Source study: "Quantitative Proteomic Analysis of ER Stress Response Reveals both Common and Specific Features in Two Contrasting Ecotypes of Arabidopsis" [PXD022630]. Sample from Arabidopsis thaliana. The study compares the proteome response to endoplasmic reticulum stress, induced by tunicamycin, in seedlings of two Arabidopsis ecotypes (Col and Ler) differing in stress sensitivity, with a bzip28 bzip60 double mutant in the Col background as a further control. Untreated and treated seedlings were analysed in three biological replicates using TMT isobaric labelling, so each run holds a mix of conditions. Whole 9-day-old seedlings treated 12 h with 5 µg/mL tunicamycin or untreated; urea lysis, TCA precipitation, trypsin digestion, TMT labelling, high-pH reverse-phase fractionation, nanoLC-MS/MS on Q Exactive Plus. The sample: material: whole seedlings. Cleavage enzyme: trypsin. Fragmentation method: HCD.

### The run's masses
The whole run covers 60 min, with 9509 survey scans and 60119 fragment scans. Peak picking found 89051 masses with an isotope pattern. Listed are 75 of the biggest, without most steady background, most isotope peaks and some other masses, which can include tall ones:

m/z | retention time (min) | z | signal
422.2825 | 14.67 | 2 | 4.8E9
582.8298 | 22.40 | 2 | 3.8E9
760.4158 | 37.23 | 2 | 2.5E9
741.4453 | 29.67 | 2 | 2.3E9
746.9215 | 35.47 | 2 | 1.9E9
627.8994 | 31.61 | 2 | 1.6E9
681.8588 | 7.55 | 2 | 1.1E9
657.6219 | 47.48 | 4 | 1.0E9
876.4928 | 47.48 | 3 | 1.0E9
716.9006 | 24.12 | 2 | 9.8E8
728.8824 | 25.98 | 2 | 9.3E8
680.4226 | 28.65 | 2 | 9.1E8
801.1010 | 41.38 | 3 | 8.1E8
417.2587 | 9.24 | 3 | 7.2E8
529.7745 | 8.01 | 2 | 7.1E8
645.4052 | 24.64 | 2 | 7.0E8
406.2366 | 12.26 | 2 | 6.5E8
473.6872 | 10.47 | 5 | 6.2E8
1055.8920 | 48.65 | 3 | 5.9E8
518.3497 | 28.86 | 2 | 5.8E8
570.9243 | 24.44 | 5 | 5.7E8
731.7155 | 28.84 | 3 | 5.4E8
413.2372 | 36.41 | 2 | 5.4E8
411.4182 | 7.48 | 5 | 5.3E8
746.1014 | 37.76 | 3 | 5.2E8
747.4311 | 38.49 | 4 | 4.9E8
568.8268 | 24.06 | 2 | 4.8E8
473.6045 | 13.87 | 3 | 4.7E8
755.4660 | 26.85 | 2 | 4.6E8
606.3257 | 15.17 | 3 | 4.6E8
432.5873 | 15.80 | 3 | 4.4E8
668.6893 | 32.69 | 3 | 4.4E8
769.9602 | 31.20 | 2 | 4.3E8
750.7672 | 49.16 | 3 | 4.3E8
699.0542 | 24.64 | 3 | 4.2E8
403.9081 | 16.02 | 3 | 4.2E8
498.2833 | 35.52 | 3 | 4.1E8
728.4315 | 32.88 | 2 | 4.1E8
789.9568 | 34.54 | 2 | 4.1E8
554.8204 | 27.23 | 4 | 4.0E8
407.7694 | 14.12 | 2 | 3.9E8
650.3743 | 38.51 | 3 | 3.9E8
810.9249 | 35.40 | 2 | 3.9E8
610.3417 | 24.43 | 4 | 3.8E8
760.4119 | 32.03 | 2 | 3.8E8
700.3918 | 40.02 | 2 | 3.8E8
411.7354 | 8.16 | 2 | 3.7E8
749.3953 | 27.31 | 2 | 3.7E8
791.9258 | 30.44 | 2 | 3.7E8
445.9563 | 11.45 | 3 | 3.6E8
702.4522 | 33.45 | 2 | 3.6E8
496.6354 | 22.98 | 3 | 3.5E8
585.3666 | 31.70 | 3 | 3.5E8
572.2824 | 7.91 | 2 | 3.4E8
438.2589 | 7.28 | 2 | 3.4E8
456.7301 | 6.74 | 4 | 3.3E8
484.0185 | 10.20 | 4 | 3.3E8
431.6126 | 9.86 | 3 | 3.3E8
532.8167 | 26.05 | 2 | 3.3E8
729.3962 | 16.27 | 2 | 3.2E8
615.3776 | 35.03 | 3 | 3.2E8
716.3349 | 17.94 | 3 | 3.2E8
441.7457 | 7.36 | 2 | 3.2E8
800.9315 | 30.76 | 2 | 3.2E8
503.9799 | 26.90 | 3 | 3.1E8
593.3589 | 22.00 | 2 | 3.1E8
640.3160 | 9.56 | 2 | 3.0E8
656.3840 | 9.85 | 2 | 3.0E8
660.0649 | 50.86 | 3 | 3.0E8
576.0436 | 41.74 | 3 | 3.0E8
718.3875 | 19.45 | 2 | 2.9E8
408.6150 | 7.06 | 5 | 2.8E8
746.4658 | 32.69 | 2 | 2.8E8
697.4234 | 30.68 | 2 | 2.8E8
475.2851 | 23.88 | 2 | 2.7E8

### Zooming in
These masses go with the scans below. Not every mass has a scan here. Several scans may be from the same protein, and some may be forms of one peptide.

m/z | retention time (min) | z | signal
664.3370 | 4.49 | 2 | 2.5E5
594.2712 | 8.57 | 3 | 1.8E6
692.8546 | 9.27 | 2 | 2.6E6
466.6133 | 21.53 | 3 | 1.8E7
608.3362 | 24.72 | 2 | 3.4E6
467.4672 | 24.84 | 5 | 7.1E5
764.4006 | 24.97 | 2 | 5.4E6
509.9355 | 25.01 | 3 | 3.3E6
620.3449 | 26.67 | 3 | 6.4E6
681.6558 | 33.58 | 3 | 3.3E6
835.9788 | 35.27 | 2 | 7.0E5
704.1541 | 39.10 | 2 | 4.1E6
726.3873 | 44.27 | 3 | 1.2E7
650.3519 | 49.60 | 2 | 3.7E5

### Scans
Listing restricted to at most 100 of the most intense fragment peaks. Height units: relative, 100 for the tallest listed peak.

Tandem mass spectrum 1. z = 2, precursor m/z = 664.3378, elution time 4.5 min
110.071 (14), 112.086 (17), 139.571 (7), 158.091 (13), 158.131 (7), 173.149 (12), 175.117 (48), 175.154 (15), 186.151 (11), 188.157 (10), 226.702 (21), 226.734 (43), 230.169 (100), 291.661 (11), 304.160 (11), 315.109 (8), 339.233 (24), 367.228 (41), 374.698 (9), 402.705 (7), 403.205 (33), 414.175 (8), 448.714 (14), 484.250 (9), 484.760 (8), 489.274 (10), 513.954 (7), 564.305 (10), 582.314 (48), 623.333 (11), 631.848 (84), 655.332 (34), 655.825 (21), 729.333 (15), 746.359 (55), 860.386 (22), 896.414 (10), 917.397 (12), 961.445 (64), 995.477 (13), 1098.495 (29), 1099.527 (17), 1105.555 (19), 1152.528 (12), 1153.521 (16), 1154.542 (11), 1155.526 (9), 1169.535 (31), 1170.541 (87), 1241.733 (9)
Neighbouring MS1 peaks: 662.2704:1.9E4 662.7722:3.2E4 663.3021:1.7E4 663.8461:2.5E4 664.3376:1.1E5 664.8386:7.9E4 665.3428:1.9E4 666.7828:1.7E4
Ranking:
* (tmt)-HTNPC(cam)GVASR (confidence 99%)
Assignments:
230.17	intact tag
961.45	y9
746.36	y7
582.31	b3
175.12	y1
367.23	b1
655.33	precursor-H2O²⁺
339.23	a1
860.39	y8
655.83	precursor-NH3²⁺
112.09	imm R-NH3
729.33	y7-NH3
448.71	b6²⁺
110.07	imm H
158.09	y1-NH3
995.48	b7
896.41	b6
489.27	y5
564.31	b3-H2O
315.11	int PC(cam)G
414.18	int PC(cam)GV

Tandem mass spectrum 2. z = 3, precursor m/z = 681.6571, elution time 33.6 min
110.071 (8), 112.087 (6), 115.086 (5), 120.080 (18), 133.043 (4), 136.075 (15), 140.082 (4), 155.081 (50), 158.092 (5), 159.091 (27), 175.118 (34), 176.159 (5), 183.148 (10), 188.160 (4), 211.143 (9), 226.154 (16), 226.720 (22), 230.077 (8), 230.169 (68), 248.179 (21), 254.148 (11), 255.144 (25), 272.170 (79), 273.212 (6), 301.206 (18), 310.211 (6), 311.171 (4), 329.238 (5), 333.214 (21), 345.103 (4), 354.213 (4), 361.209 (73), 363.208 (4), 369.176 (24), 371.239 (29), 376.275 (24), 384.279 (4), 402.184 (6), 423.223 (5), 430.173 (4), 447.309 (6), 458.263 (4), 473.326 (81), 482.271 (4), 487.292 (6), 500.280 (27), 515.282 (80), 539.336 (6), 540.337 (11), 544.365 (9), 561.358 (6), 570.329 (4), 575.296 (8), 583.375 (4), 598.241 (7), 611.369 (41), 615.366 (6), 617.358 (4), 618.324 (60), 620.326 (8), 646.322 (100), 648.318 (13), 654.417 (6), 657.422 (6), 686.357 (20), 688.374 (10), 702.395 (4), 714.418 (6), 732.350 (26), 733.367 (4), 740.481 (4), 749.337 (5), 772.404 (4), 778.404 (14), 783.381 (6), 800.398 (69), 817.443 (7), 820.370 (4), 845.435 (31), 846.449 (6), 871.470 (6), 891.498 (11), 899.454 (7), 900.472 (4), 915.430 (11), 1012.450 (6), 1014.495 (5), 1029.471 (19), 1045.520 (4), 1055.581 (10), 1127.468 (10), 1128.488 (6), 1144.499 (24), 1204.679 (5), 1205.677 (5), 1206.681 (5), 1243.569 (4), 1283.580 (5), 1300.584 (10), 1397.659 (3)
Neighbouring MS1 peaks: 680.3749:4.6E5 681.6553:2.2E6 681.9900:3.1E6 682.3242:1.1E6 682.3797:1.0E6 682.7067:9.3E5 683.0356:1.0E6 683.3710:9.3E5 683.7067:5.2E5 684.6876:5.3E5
Ranking:
* (tmt)-MPGMPGVDNDNWEVPR (confidence 99%)
Assignments:
646.32	b4
515.28	b3
272.17	y2
361.21	b1
800.40	b6
230.17	intact tag
618.32	a4
155.08	int PG
175.12	y1
371.24	y3
500.28	y4
159.09	imm W
255.14	y2-NH3
1144.50	y9
369.18	int PGVD
333.21	a1
686.36	y5
1029.47	y8
915.43	y7
254.15	int PGV
1127.47	y9-NH3
1300.58	y11
230.08	int DN
598.24	int PGVDND
899.45	b7
1128.49	y9-NH3 13C
783.38	y6-NH3
487.29	a3
112.09	imm R-NH3
871.47	a7
1012.45	y8-NH3
1014.50	b8
158.09	y1-NH3
772.40	a6
1243.57	b10
430.17	int NWE
458.26	b2
354.21	y3-NH3
900.47	b7 13C
345.10	int DND
482.27	y4-H2O

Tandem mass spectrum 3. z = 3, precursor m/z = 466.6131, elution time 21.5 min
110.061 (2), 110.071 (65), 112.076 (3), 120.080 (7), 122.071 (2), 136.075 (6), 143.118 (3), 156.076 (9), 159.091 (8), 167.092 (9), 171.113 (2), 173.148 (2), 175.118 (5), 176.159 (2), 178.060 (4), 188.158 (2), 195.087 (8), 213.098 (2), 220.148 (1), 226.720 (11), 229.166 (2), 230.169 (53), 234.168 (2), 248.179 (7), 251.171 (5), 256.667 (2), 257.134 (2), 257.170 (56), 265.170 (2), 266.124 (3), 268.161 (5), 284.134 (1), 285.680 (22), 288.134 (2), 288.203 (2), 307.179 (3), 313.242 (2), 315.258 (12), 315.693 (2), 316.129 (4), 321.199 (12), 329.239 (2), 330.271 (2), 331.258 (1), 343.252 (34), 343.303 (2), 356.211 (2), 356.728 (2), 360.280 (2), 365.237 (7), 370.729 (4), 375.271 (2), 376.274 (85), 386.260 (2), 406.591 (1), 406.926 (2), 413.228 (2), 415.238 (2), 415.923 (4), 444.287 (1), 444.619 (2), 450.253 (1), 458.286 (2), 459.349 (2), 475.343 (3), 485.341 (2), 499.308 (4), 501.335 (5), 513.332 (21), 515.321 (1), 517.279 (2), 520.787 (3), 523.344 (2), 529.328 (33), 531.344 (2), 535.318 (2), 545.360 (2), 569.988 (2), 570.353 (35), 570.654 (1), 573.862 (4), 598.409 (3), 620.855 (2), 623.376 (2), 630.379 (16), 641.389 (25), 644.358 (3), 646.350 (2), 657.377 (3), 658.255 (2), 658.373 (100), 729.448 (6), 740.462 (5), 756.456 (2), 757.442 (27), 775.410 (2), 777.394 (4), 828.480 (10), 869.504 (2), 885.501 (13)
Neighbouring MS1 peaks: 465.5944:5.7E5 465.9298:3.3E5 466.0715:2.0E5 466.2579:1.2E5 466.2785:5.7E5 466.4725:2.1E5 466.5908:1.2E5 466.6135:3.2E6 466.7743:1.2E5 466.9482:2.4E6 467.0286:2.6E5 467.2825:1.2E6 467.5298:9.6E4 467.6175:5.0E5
Ranking:
* (tmt)-IWEVAGHK(tmt) (confidence 99%)
Assignments:
658.37	b3
376.27	y1
110.07	imm H
257.17	y2²⁺
230.17	intact tag
570.35	y3
343.25	b1
529.33	b2
757.44	b4
641.39	y4
285.68	y3²⁺
513.33	y2
630.38	a3
885.50	b6
315.26	a1
321.20	y4²⁺
828.48	b5
167.09	int GH-CO
195.09	int GH
159.09	imm W
729.45	a4
740.46	y5
501.34	a2
370.73	y5²⁺
316.13	int WE
266.12	int AGH
143.12	int VA-CO
623.38	y4-H2O
288.13	int WE-CO
171.11	int VA
869.50	y6

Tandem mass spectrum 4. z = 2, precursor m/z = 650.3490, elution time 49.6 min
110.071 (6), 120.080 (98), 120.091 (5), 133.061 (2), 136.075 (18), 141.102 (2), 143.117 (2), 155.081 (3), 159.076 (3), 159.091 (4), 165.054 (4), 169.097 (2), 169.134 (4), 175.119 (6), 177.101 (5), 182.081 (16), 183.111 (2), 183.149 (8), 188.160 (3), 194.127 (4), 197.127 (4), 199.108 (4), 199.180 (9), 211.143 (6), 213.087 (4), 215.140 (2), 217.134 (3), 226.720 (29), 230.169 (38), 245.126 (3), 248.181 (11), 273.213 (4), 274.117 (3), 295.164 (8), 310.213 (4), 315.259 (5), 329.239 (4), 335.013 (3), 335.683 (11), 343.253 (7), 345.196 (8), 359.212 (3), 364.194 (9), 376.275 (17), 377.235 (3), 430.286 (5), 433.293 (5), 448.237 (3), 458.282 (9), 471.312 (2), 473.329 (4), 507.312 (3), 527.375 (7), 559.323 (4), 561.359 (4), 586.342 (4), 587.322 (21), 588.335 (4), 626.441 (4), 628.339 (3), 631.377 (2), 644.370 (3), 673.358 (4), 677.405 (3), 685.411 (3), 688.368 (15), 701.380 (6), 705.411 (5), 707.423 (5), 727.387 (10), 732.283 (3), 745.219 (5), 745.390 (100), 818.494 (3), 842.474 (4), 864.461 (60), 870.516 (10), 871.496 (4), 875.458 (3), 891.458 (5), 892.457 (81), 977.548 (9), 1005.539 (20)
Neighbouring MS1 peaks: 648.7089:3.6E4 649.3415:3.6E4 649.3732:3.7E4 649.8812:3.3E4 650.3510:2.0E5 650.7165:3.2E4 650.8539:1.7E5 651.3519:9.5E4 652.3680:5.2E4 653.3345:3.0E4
Ranking:
* (tmt)-DLETGFLLY (confidence 90%)
Assignments:
745.39	b5
120.08	imm F
892.46	b6
864.46	a6
230.17	intact tag
587.32	b3
1005.54	b7
136.08	imm Y
182.08	y1
688.37	b4
977.55	a7
458.28	b2
345.20	b1
295.16	y2
430.29	a2
588.34	b3 13C
559.32	a3
159.08	int TG

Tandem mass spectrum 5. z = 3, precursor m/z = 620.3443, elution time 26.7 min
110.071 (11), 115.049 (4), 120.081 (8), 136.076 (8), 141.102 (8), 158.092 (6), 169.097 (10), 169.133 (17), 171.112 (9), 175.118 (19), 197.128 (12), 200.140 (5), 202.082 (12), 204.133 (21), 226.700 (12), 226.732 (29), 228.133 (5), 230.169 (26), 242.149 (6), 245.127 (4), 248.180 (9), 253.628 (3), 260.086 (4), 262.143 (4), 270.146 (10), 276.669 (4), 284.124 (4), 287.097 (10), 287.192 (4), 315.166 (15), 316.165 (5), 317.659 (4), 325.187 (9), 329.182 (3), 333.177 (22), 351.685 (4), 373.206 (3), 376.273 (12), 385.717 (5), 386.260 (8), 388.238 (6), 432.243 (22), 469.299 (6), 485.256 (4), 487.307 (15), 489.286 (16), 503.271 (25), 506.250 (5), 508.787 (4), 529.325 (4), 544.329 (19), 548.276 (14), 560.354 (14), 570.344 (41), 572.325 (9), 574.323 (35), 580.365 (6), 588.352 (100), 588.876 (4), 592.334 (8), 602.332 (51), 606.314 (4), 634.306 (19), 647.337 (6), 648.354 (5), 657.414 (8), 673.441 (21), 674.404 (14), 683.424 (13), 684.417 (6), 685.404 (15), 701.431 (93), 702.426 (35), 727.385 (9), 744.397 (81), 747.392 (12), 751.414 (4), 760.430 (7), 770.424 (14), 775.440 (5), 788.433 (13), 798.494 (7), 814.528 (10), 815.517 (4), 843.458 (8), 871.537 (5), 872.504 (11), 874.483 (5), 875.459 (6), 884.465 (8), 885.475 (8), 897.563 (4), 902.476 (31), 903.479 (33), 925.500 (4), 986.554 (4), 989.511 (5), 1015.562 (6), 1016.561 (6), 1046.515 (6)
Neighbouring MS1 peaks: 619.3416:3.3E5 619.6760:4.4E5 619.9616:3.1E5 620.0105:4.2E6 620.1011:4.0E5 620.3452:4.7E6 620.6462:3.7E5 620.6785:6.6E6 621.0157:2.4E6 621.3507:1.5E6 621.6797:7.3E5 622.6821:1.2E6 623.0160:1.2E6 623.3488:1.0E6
Ranking:
* (tmt)-GESVVSNLVPVQSASR as its M+1 isotope (confidence 99%)
Assignments:
744.40	y7
602.33	b4
903.48	b7 13C
902.48	b7
230.17	intact tag
503.27	b3
175.12	y1
315.17	int SNL
770.42	b6-H2O
548.28	y5
788.43	b6
325.19	int PVQ
727.39	y7-NH3
885.48	b7-H2O 13C
843.46	y8
884.47	b7-H2O
760.43	a6
158.09	y1-NH3
1016.56	b8 13C
1015.56	b8
388.24	a2
647.34	y6
316.17	y3-NH3
874.48	a7
262.14	y2
245.13	y2-NH3
287.19	b1
485.26	b3-H2O
373.21	int SVVS

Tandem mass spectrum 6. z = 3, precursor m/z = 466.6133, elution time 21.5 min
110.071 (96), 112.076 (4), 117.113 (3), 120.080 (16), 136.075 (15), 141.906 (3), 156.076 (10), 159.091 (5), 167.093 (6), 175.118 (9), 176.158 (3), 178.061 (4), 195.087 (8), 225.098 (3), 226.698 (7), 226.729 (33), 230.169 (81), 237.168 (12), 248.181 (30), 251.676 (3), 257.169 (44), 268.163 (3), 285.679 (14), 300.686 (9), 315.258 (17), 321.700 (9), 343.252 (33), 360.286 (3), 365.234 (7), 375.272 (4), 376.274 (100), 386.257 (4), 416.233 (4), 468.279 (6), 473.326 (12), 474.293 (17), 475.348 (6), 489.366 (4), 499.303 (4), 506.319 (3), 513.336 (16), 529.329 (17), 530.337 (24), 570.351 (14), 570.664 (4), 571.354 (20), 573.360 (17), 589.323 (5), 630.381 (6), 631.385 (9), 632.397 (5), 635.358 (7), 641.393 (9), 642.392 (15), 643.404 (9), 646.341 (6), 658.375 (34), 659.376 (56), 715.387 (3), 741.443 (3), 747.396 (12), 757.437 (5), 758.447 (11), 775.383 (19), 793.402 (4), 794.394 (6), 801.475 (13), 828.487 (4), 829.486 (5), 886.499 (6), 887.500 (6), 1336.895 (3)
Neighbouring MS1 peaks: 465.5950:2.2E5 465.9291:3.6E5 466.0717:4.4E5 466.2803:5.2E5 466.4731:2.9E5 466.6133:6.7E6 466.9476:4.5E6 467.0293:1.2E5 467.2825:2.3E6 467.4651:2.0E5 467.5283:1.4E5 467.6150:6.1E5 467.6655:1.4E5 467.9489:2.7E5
Same precursor as scan 3 and at about the same time. Shared peaks include scan 3's b4, b5, y1, y2, y2²⁺, y3, y3²⁺ and y4.
Ranking:
* (tmt)-IWEVAGHK(tmt) (confidence 99%)
Assignments:
376.27	y1
110.07	imm H
230.17	intact tag
257.17	y2²⁺
658.38	b3
343.25	b1
315.26	a1
529.33	b2
513.34	y2
570.35	y3
285.68	y3²⁺
641.39	y4
195.09	int GH
630.38	a3
167.09	int GH-CO
159.09	imm W
757.44	b4
828.49	b5

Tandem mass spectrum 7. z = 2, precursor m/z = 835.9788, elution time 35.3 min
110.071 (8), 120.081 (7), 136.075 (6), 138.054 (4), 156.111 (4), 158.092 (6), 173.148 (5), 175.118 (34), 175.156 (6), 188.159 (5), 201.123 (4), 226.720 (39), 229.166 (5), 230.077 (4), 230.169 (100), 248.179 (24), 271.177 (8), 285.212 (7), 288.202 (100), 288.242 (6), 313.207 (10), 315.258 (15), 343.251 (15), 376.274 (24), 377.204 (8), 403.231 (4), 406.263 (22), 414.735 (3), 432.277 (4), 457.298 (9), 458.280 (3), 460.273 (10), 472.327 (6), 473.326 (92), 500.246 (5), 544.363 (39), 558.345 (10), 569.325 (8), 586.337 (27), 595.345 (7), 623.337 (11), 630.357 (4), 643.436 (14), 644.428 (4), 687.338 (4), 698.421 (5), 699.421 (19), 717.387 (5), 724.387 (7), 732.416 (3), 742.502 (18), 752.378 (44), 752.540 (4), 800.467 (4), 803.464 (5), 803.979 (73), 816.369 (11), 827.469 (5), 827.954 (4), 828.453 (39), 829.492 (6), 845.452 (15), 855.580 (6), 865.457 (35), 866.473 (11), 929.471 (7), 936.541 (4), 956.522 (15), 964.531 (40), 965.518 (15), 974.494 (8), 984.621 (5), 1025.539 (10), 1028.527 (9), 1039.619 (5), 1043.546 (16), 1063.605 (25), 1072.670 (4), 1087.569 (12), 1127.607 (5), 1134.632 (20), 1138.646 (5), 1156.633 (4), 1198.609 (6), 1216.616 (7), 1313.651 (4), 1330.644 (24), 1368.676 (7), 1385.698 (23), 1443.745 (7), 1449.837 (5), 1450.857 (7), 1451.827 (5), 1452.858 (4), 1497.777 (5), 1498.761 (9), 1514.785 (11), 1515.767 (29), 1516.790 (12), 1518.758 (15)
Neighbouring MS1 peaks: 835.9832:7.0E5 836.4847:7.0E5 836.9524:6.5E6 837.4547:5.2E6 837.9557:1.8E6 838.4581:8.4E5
Ranking:
* (tmt)-M(ox)FYEIVVAPK(tmt) (confidence 99%)
Assignments:
230.17	intact tag
473.33	y2
803.98	precursor-CH4SO²⁺
752.38	b4-CH4SO
964.53	b6-CH4SO
544.36	y3
865.46	b5-CH4SO
1063.61	b7-CH4SO
376.27	y1
1134.63	b8-CH4SO
742.50	y5
965.52	b6-CH4SO 13C
643.44	y4
816.37	b4
623.34	b3-CH4SO
866.47	b5-CH4SO 13C
460.27	b2-CH4SO
1028.53	b6
377.20	b1
120.08	imm F
929.47	b5
855.58	y6
1198.61	b8
136.08	imm Y
984.62	y7
1127.61	b7
827.47	precursor-NH3²⁺
687.34	b3
Another precursor seems to contribute: (tmt)-INELEQSINDLR (2+, m/z 836.95): y1 175.12, y2 288.20, y3 403.23, b2 457.30, b3 586.34, y5 630.36, b4 699.42, y6 717.39, b5 828.45, y7 845.45, b6 956.52, y8 974.49, b7 1043.55, y9 1087.57, b8 1156.63, y10 1216.62, y11 1330.64, b10 1385.70

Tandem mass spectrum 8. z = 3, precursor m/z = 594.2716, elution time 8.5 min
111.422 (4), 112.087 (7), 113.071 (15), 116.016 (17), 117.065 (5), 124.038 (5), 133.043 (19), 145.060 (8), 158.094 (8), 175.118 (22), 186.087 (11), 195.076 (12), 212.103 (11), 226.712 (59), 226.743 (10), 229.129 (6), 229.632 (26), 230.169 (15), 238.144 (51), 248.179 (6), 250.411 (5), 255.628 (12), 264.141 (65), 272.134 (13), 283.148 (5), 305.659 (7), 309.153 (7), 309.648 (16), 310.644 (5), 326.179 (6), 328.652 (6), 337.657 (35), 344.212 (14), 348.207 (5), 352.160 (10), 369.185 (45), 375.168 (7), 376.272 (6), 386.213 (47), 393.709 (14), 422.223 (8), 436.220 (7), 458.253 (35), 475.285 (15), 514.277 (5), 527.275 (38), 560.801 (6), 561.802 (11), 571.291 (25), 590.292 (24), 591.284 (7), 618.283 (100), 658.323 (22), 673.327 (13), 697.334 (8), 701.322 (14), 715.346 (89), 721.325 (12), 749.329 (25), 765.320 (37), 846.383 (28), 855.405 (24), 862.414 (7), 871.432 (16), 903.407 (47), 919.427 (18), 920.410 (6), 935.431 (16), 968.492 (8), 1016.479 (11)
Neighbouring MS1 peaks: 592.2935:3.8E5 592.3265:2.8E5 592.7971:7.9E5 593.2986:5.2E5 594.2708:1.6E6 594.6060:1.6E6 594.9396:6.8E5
Ranking:
* (tmt)-NNC(cam)M(ox)LGMGSGQPNR (confidence 99%)
Assignments:
618.28	b3
715.35	y7
903.41	y9
386.21	y3
369.19	y3-NH3
765.32	b4
458.25	b2
846.38	y8
571.29	y5
590.29	a3
175.12	y1
658.32	y6
133.04	imm C(cam)
935.43	b6
871.43	b6-CH4SO
230.17	intact tag
344.21	b1
701.32	b4-CH4SO
272.13	y2-NH3
186.09	int GQ
212.10	int PN
1016.48	y10
158.09	y1-NH3
697.33	y7-H2O
145.06	int GS
112.09	imm R-NH3
514.28	y4
117.07	int GS-CO

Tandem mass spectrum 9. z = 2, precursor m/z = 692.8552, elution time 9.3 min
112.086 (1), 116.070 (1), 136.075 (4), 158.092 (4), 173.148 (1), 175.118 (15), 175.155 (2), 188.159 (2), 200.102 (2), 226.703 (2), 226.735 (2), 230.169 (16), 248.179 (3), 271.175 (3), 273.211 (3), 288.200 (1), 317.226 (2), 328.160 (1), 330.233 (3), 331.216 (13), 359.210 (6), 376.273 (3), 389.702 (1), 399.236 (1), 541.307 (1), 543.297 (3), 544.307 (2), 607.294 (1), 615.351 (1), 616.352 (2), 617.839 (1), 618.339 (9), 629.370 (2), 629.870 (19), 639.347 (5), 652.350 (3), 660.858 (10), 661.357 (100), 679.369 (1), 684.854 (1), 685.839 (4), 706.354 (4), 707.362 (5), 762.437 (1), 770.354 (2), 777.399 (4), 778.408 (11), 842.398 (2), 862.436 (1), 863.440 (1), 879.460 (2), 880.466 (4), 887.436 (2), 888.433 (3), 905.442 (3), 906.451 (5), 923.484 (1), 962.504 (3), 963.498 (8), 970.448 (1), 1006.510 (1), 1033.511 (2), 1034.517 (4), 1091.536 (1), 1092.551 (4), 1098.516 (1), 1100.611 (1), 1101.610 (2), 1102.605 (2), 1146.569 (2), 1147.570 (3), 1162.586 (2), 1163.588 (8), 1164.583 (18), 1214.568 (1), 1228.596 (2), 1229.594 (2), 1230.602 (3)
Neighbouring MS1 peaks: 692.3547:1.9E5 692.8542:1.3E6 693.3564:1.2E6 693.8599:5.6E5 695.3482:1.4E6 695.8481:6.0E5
Ranking:
* (tmt)-EM(ox)TYAQQLR (confidence 99%)
Assignments:
230.17	intact tag
175.12	y1
331.22	a1
778.41	y6
660.86	precursor-CH4SO²⁺
359.21	b1
777.40	b5-CH4SO
706.35	b4-CH4SO
136.08	imm Y
158.09	y1-NH3
962.50	y8-CH4SO
905.44	b6-CH4SO
271.18	y2-NH3
543.30	b3-CH4SO
544.31	y4
770.35	b4
879.46	y7
1033.51	b7-CH4SO
615.35	y5
112.09	imm R-NH3
288.20	y2
607.29	b3
862.44	y7-NH3
399.24	y3-NH3

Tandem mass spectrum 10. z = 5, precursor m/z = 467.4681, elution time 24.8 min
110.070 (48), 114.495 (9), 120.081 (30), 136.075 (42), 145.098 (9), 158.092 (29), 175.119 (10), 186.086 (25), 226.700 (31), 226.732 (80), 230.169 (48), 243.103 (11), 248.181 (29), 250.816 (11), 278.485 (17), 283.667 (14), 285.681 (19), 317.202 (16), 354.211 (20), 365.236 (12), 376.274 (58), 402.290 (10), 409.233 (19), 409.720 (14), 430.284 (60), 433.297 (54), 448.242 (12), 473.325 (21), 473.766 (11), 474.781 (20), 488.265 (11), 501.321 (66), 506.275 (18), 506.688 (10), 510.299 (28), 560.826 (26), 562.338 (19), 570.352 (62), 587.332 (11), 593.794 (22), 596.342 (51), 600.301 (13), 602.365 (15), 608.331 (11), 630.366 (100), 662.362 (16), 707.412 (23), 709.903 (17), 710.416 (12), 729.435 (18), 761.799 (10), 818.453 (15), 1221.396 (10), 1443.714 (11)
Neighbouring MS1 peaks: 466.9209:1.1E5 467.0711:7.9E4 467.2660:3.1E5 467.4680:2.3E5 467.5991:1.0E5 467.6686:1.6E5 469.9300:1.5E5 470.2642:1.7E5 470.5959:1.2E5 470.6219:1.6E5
Ranking:
* (tmt)-SLAEVNAGGIATAIQHHGK(tmt) as its M+1 isotope (confidence 99%)
Assignments:
630.37	b4
501.32	b3
570.35	y3
430.28	b2
376.27	y1
433.30	y2
596.34	y9²⁺
110.07	imm H
230.17	intact tag
158.09	int NA-CO
510.30	y7²⁺
560.83	y8²⁺
186.09	int NA
707.41	y4
473.33	a3
354.21	y4²⁺
474.78	y6²⁺
285.68	y3²⁺
729.44	b5
709.90	y12²⁺
317.20	b1
602.37	a4
818.45	y5-NH3
409.72	y5-NH3²⁺
710.42	y12²⁺ 13C
587.33	y9-H2O²⁺
402.29	a2

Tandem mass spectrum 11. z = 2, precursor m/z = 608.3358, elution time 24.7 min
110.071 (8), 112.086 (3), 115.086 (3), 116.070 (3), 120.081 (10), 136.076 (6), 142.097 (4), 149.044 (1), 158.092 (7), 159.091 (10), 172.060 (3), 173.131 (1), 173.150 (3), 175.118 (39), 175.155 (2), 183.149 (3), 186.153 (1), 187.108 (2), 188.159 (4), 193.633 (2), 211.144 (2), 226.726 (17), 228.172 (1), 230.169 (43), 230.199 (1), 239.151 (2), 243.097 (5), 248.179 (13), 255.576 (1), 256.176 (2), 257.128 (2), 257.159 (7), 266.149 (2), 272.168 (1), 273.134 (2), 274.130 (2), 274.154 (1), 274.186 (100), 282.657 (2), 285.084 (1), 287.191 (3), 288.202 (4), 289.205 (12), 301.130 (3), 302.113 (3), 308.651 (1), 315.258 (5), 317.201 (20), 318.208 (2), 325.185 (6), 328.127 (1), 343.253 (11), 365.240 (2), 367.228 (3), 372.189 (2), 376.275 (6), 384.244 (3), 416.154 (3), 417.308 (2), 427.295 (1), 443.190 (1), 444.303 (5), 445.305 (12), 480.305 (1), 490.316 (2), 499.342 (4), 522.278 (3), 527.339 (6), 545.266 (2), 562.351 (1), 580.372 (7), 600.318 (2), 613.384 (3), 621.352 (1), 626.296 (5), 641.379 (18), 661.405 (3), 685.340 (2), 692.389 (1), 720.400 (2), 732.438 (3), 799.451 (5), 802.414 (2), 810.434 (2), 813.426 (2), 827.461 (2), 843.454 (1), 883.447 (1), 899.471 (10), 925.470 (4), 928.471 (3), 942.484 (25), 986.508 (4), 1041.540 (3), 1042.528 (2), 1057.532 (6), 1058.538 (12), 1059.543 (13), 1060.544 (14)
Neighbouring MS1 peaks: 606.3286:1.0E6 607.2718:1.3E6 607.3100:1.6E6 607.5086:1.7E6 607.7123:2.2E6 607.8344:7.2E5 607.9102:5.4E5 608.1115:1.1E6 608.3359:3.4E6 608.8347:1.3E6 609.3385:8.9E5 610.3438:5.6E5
Ranking:
* (tmt)-SPLNWDVR (confidence 99%)
Assignments:
274.19	y2
230.17	intact tag
175.12	y1
942.48	b6
317.20	b1
641.38	b4
289.21	a1
159.09	imm W
899.47	y7
158.09	y1-NH3
257.16	y2-NH3
325.19	int PLN
527.34	b3
626.30	int PLNWD
799.45	a5
499.34	a3
183.15	int PL-CO
416.15	int NWD
112.09	imm R-NH3
302.11	int WD
613.38	a4
1041.54	b7
301.13	int NW
1042.53	b7 13C
827.46	b5
372.19	y3-NH3
273.13	int NW-CO
256.18	y2-H2O
810.43	b5-NH3
211.14	int PL
802.41	y6
318.21	b1 13C

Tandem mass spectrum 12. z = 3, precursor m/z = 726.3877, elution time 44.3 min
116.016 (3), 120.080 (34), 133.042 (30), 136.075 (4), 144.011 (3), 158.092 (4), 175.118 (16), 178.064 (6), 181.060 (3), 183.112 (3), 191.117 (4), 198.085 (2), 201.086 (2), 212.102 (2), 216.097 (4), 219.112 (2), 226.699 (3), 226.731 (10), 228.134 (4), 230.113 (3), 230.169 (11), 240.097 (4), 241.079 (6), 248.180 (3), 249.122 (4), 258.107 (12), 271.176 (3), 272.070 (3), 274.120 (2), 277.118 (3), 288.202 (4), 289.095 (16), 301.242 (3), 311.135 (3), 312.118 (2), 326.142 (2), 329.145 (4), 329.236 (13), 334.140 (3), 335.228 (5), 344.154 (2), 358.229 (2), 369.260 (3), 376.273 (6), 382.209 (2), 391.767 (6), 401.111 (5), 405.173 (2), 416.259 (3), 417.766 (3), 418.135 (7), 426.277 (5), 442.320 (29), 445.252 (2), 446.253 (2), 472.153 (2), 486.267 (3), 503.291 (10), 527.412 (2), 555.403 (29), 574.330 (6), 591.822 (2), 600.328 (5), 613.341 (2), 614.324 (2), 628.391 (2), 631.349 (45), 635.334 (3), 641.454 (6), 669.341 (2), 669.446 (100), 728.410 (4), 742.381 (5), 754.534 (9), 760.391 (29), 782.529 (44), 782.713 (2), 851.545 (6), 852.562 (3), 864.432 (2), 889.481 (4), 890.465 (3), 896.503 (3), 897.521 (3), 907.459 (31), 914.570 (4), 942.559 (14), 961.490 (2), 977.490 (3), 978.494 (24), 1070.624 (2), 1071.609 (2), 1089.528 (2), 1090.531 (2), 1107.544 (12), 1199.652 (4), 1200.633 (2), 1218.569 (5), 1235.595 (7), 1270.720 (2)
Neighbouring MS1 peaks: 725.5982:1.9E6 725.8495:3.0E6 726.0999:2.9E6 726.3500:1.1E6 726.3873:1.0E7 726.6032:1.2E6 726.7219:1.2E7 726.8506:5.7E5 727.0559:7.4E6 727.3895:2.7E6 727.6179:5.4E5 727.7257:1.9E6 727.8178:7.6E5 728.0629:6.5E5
Ranking:
* (tmt)-VLLNIC(cam)QEAFEGASQLR (confidence 99%)
Assignments:
669.45	b4
631.35	y6
782.53	b5
120.08	imm F
907.46	y8
133.04	imm C(cam)
555.40	b3
760.39	y7
442.32	b2
978.49	y9
175.12	y1
289.10	int C(cam)Q
942.56	b6
329.24	b1
1107.54	y10
258.11	int QE
230.17	intact tag
503.29	y4
754.53	a5
418.14	int C(cam)QE
1235.60	y11
574.33	y5
641.45	a4
742.38	y7-H2O
1218.57	y11-NH3
240.10	int QE-H2O
288.20	y2
158.09	y1-NH3
191.12	int AF-CO
329.15	int QEA
216.10	int SQ
914.57	a6
1199.65	b8
228.13	int LN
249.12	int FE-CO
301.24	a1
416.26	y3
271.18	y2-NH3
311.14	int QEA-H2O
277.12	int FE
334.14	int FEG
486.27	y4-NH3
230.11	int QE-CO
527.41	a3
1090.53	y10-H2O 13C
614.32	y6-NH3
1070.62	b7
219.11	int AF
198.09	int SQ-H2O
1089.53	y10-H2O
201.09	int EA
613.34	y6-H2O
344.15	int GASQ
274.12	int IC(cam)
405.17	int AFEG

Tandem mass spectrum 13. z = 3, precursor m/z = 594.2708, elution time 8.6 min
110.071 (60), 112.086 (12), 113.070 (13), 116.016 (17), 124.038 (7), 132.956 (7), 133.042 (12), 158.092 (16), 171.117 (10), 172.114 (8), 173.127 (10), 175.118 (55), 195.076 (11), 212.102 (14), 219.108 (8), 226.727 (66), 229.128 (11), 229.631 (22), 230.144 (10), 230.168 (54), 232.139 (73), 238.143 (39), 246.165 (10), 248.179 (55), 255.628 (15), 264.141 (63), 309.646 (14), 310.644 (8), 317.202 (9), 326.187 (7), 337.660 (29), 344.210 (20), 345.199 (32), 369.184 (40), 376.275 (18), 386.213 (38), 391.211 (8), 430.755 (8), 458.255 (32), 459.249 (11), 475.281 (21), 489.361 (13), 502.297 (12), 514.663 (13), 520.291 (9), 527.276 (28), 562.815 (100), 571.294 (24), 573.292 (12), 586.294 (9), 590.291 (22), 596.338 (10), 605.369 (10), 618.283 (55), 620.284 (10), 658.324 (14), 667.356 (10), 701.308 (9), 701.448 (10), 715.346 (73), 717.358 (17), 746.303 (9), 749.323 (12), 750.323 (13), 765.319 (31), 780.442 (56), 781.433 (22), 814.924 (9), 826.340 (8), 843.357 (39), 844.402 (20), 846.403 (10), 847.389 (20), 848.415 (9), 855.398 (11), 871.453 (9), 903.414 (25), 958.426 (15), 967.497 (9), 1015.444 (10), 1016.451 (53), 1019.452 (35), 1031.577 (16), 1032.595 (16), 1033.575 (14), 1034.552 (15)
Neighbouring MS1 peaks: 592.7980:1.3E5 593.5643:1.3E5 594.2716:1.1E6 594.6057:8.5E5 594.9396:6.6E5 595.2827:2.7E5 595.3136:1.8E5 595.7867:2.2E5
Same precursor as scan 8 and at about the same time. Recurring here: scan 8's b3, b4, y1, y3, y5, y6, y7 and y9.
Ranking:
* (tmt)-NNC(cam)M(ox)LGMGSGQPNR (confidence 95%)
Assignments:
715.35	y7
175.12	y1
618.28	b3
230.17	intact tag
369.18	y3-NH3
386.21	y3
458.26	b2
765.32	b4
903.41	y9
571.29	y5
590.29	a3
344.21	b1
158.09	y1-NH3
658.32	y6
133.04	imm C(cam)
112.09	imm R-NH3

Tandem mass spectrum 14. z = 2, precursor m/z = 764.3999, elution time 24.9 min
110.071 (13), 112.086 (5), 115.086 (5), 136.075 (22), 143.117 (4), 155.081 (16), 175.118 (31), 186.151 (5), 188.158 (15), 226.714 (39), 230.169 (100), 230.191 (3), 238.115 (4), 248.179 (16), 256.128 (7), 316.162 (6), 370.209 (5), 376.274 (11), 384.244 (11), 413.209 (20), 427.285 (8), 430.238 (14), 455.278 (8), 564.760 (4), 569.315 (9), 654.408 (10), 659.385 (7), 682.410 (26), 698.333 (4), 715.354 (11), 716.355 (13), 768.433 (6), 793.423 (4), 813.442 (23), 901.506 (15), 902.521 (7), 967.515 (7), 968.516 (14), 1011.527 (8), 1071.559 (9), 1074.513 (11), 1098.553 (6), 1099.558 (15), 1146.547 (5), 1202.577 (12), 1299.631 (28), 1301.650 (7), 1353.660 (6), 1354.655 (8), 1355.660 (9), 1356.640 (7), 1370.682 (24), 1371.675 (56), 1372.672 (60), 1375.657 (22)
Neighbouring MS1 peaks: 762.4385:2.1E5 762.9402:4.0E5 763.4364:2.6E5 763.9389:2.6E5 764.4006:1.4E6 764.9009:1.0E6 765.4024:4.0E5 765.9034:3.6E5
Ranking:
* (tmt)-PGAGGLMPGMPGTR (confidence 99%)
Assignments:
230.17	intact tag
175.12	y1
682.41	b6
813.44	b7
413.21	y4-NH3
430.24	y4
384.24	b2
715.35	y7
654.41	a6
1355.66	b13 13C2
569.32	b5
455.28	b3
1354.66	b13 13C
427.29	a3
967.52	b9
256.13	int PGT
1098.55	b10
1353.66	b13
316.16	y3-NH3
112.09	imm R-NH3
698.33	y7-NH3
238.12	int PGT-H2O

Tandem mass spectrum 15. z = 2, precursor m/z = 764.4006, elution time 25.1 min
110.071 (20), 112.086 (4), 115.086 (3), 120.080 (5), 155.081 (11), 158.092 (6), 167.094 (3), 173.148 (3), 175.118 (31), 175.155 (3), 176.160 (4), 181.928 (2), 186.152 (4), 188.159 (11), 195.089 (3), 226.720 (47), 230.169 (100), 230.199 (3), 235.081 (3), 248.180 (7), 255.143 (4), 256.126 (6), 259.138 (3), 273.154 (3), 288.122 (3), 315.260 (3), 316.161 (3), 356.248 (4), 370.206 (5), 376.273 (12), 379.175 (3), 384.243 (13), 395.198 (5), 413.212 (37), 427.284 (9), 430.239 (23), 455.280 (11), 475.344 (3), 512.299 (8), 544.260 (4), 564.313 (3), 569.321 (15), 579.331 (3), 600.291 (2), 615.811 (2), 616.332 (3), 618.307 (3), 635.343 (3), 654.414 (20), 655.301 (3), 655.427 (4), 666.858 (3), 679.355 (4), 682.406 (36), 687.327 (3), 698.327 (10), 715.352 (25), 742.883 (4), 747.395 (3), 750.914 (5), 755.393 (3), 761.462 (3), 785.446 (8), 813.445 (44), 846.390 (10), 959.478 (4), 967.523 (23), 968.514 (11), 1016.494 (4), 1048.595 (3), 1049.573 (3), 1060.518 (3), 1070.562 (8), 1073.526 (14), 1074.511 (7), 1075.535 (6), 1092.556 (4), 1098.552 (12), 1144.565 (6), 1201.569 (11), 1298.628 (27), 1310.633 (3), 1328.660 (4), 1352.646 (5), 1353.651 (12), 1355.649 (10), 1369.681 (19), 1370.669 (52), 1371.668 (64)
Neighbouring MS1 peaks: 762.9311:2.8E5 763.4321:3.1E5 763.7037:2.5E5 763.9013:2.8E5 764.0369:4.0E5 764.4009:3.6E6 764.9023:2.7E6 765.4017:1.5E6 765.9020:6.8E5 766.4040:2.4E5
Same precursor as scan 14 and at about the same time. The peaks in common include that scan's b5, b6, b7, b9, b10, y1, y4 and y7.
Ranking:
* (tmt)-PGAGGLMPGMPGTR (confidence 99%)
Assignments:
230.17	intact tag
813.45	b7
413.21	y4-NH3
682.41	b6
175.12	y1
715.35	y7
967.52	b9
430.24	y4
654.41	a6
569.32	b5
1073.53	y11
384.24	b2
1098.55	b10
455.28	b3
968.51	b9 13C
1201.57	y13
698.33	y7-NH3
846.39	y8
427.28	a3
512.30	b4
1070.56	a10
785.45	a7
1144.57	y12
256.13	int PGT
158.09	y1-NH3
1016.49	y10
544.26	y5-NH3
959.48	y9
112.09	imm R-NH3
655.43	a6 13C
356.25	a2
316.16	y3-NH3
755.39	precursor-H2O²⁺
259.14	y2-NH3
618.31	y6
600.29	y6-H2O

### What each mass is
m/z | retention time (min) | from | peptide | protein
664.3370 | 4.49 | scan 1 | (tmt)-HTNPC(cam)GVASR | MGS-like domain-containing protein (A0A5S9X4B6)
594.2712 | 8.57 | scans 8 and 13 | (tmt)-NNC(cam)M(ox)LGMGSGQPNR | MGS-like domain-containing protein (A0A5S9X4B6)
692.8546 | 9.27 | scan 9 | (tmt)-EM(ox)TYAQQLR | hypothetical protein (A0A7G2EMF1)
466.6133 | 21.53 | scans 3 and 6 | (tmt)-IWEVAGHK(tmt) | a variant or close relative of hypothetical protein (A0A7G2EMF1)
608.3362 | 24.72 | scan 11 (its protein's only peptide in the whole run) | (tmt)-SPLNWDVR | RKL1 (rests on one peptide)
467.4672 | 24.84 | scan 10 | (tmt)-SLAEVNAGGIATAIQHHGK(tmt) as its M+1 isotope | MGS-like domain-containing protein (A0A5S9X4B6)
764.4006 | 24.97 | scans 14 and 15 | (tmt)-PGAGGLMPGMPGTR | EIF(ISO)4G1
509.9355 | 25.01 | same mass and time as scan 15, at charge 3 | (tmt)-PGAGGLMPGMPGTR | EIF(ISO)4G1
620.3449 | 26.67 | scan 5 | (tmt)-GESVVSNLVPVQSASR as its M+1 isotope | EIF(ISO)4G1
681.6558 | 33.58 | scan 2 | (tmt)-MPGMPGVDNDNWEVPR | EIF(ISO)4G1
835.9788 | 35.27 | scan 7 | (tmt)-M(ox)FYEIVVAPK(tmt) | MGS-like domain-containing protein (A0A5S9X4B6)
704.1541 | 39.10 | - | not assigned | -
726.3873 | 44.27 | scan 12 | (tmt)-VLLNIC(cam)QEAFEGASQLR | EIF(ISO)4G1
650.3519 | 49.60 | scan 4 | (tmt)-DLETGFLLY | EIF(ISO)4G1 (or a close relative)

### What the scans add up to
- Scans 1, 7, 8, 10 and 13: 4 peptides of MGS-like domain-containing protein (At2g35040, A0A5S9X4B6). These scans cover residues 300-318, 348-357, 407-416 and 505-518 of its 596 residues.
- Scans 2, 4, 5, 12, 14 and 15: 5 peptides of Eukaryotic translation initiation factor isoform 4G-1 (EIF(ISO)4G1, Q93ZT6). These scans cover residues 111-126, 299-315, 497-510, 512-527 and 689-697 of its 780 residues. 1 of the peptides could also come from a close relative.
- Scans 3, 6 and 9: 2 peptides of hypothetical protein (AT9943_LOCUS11343, A0A7G2EMF1) or of its close relatives.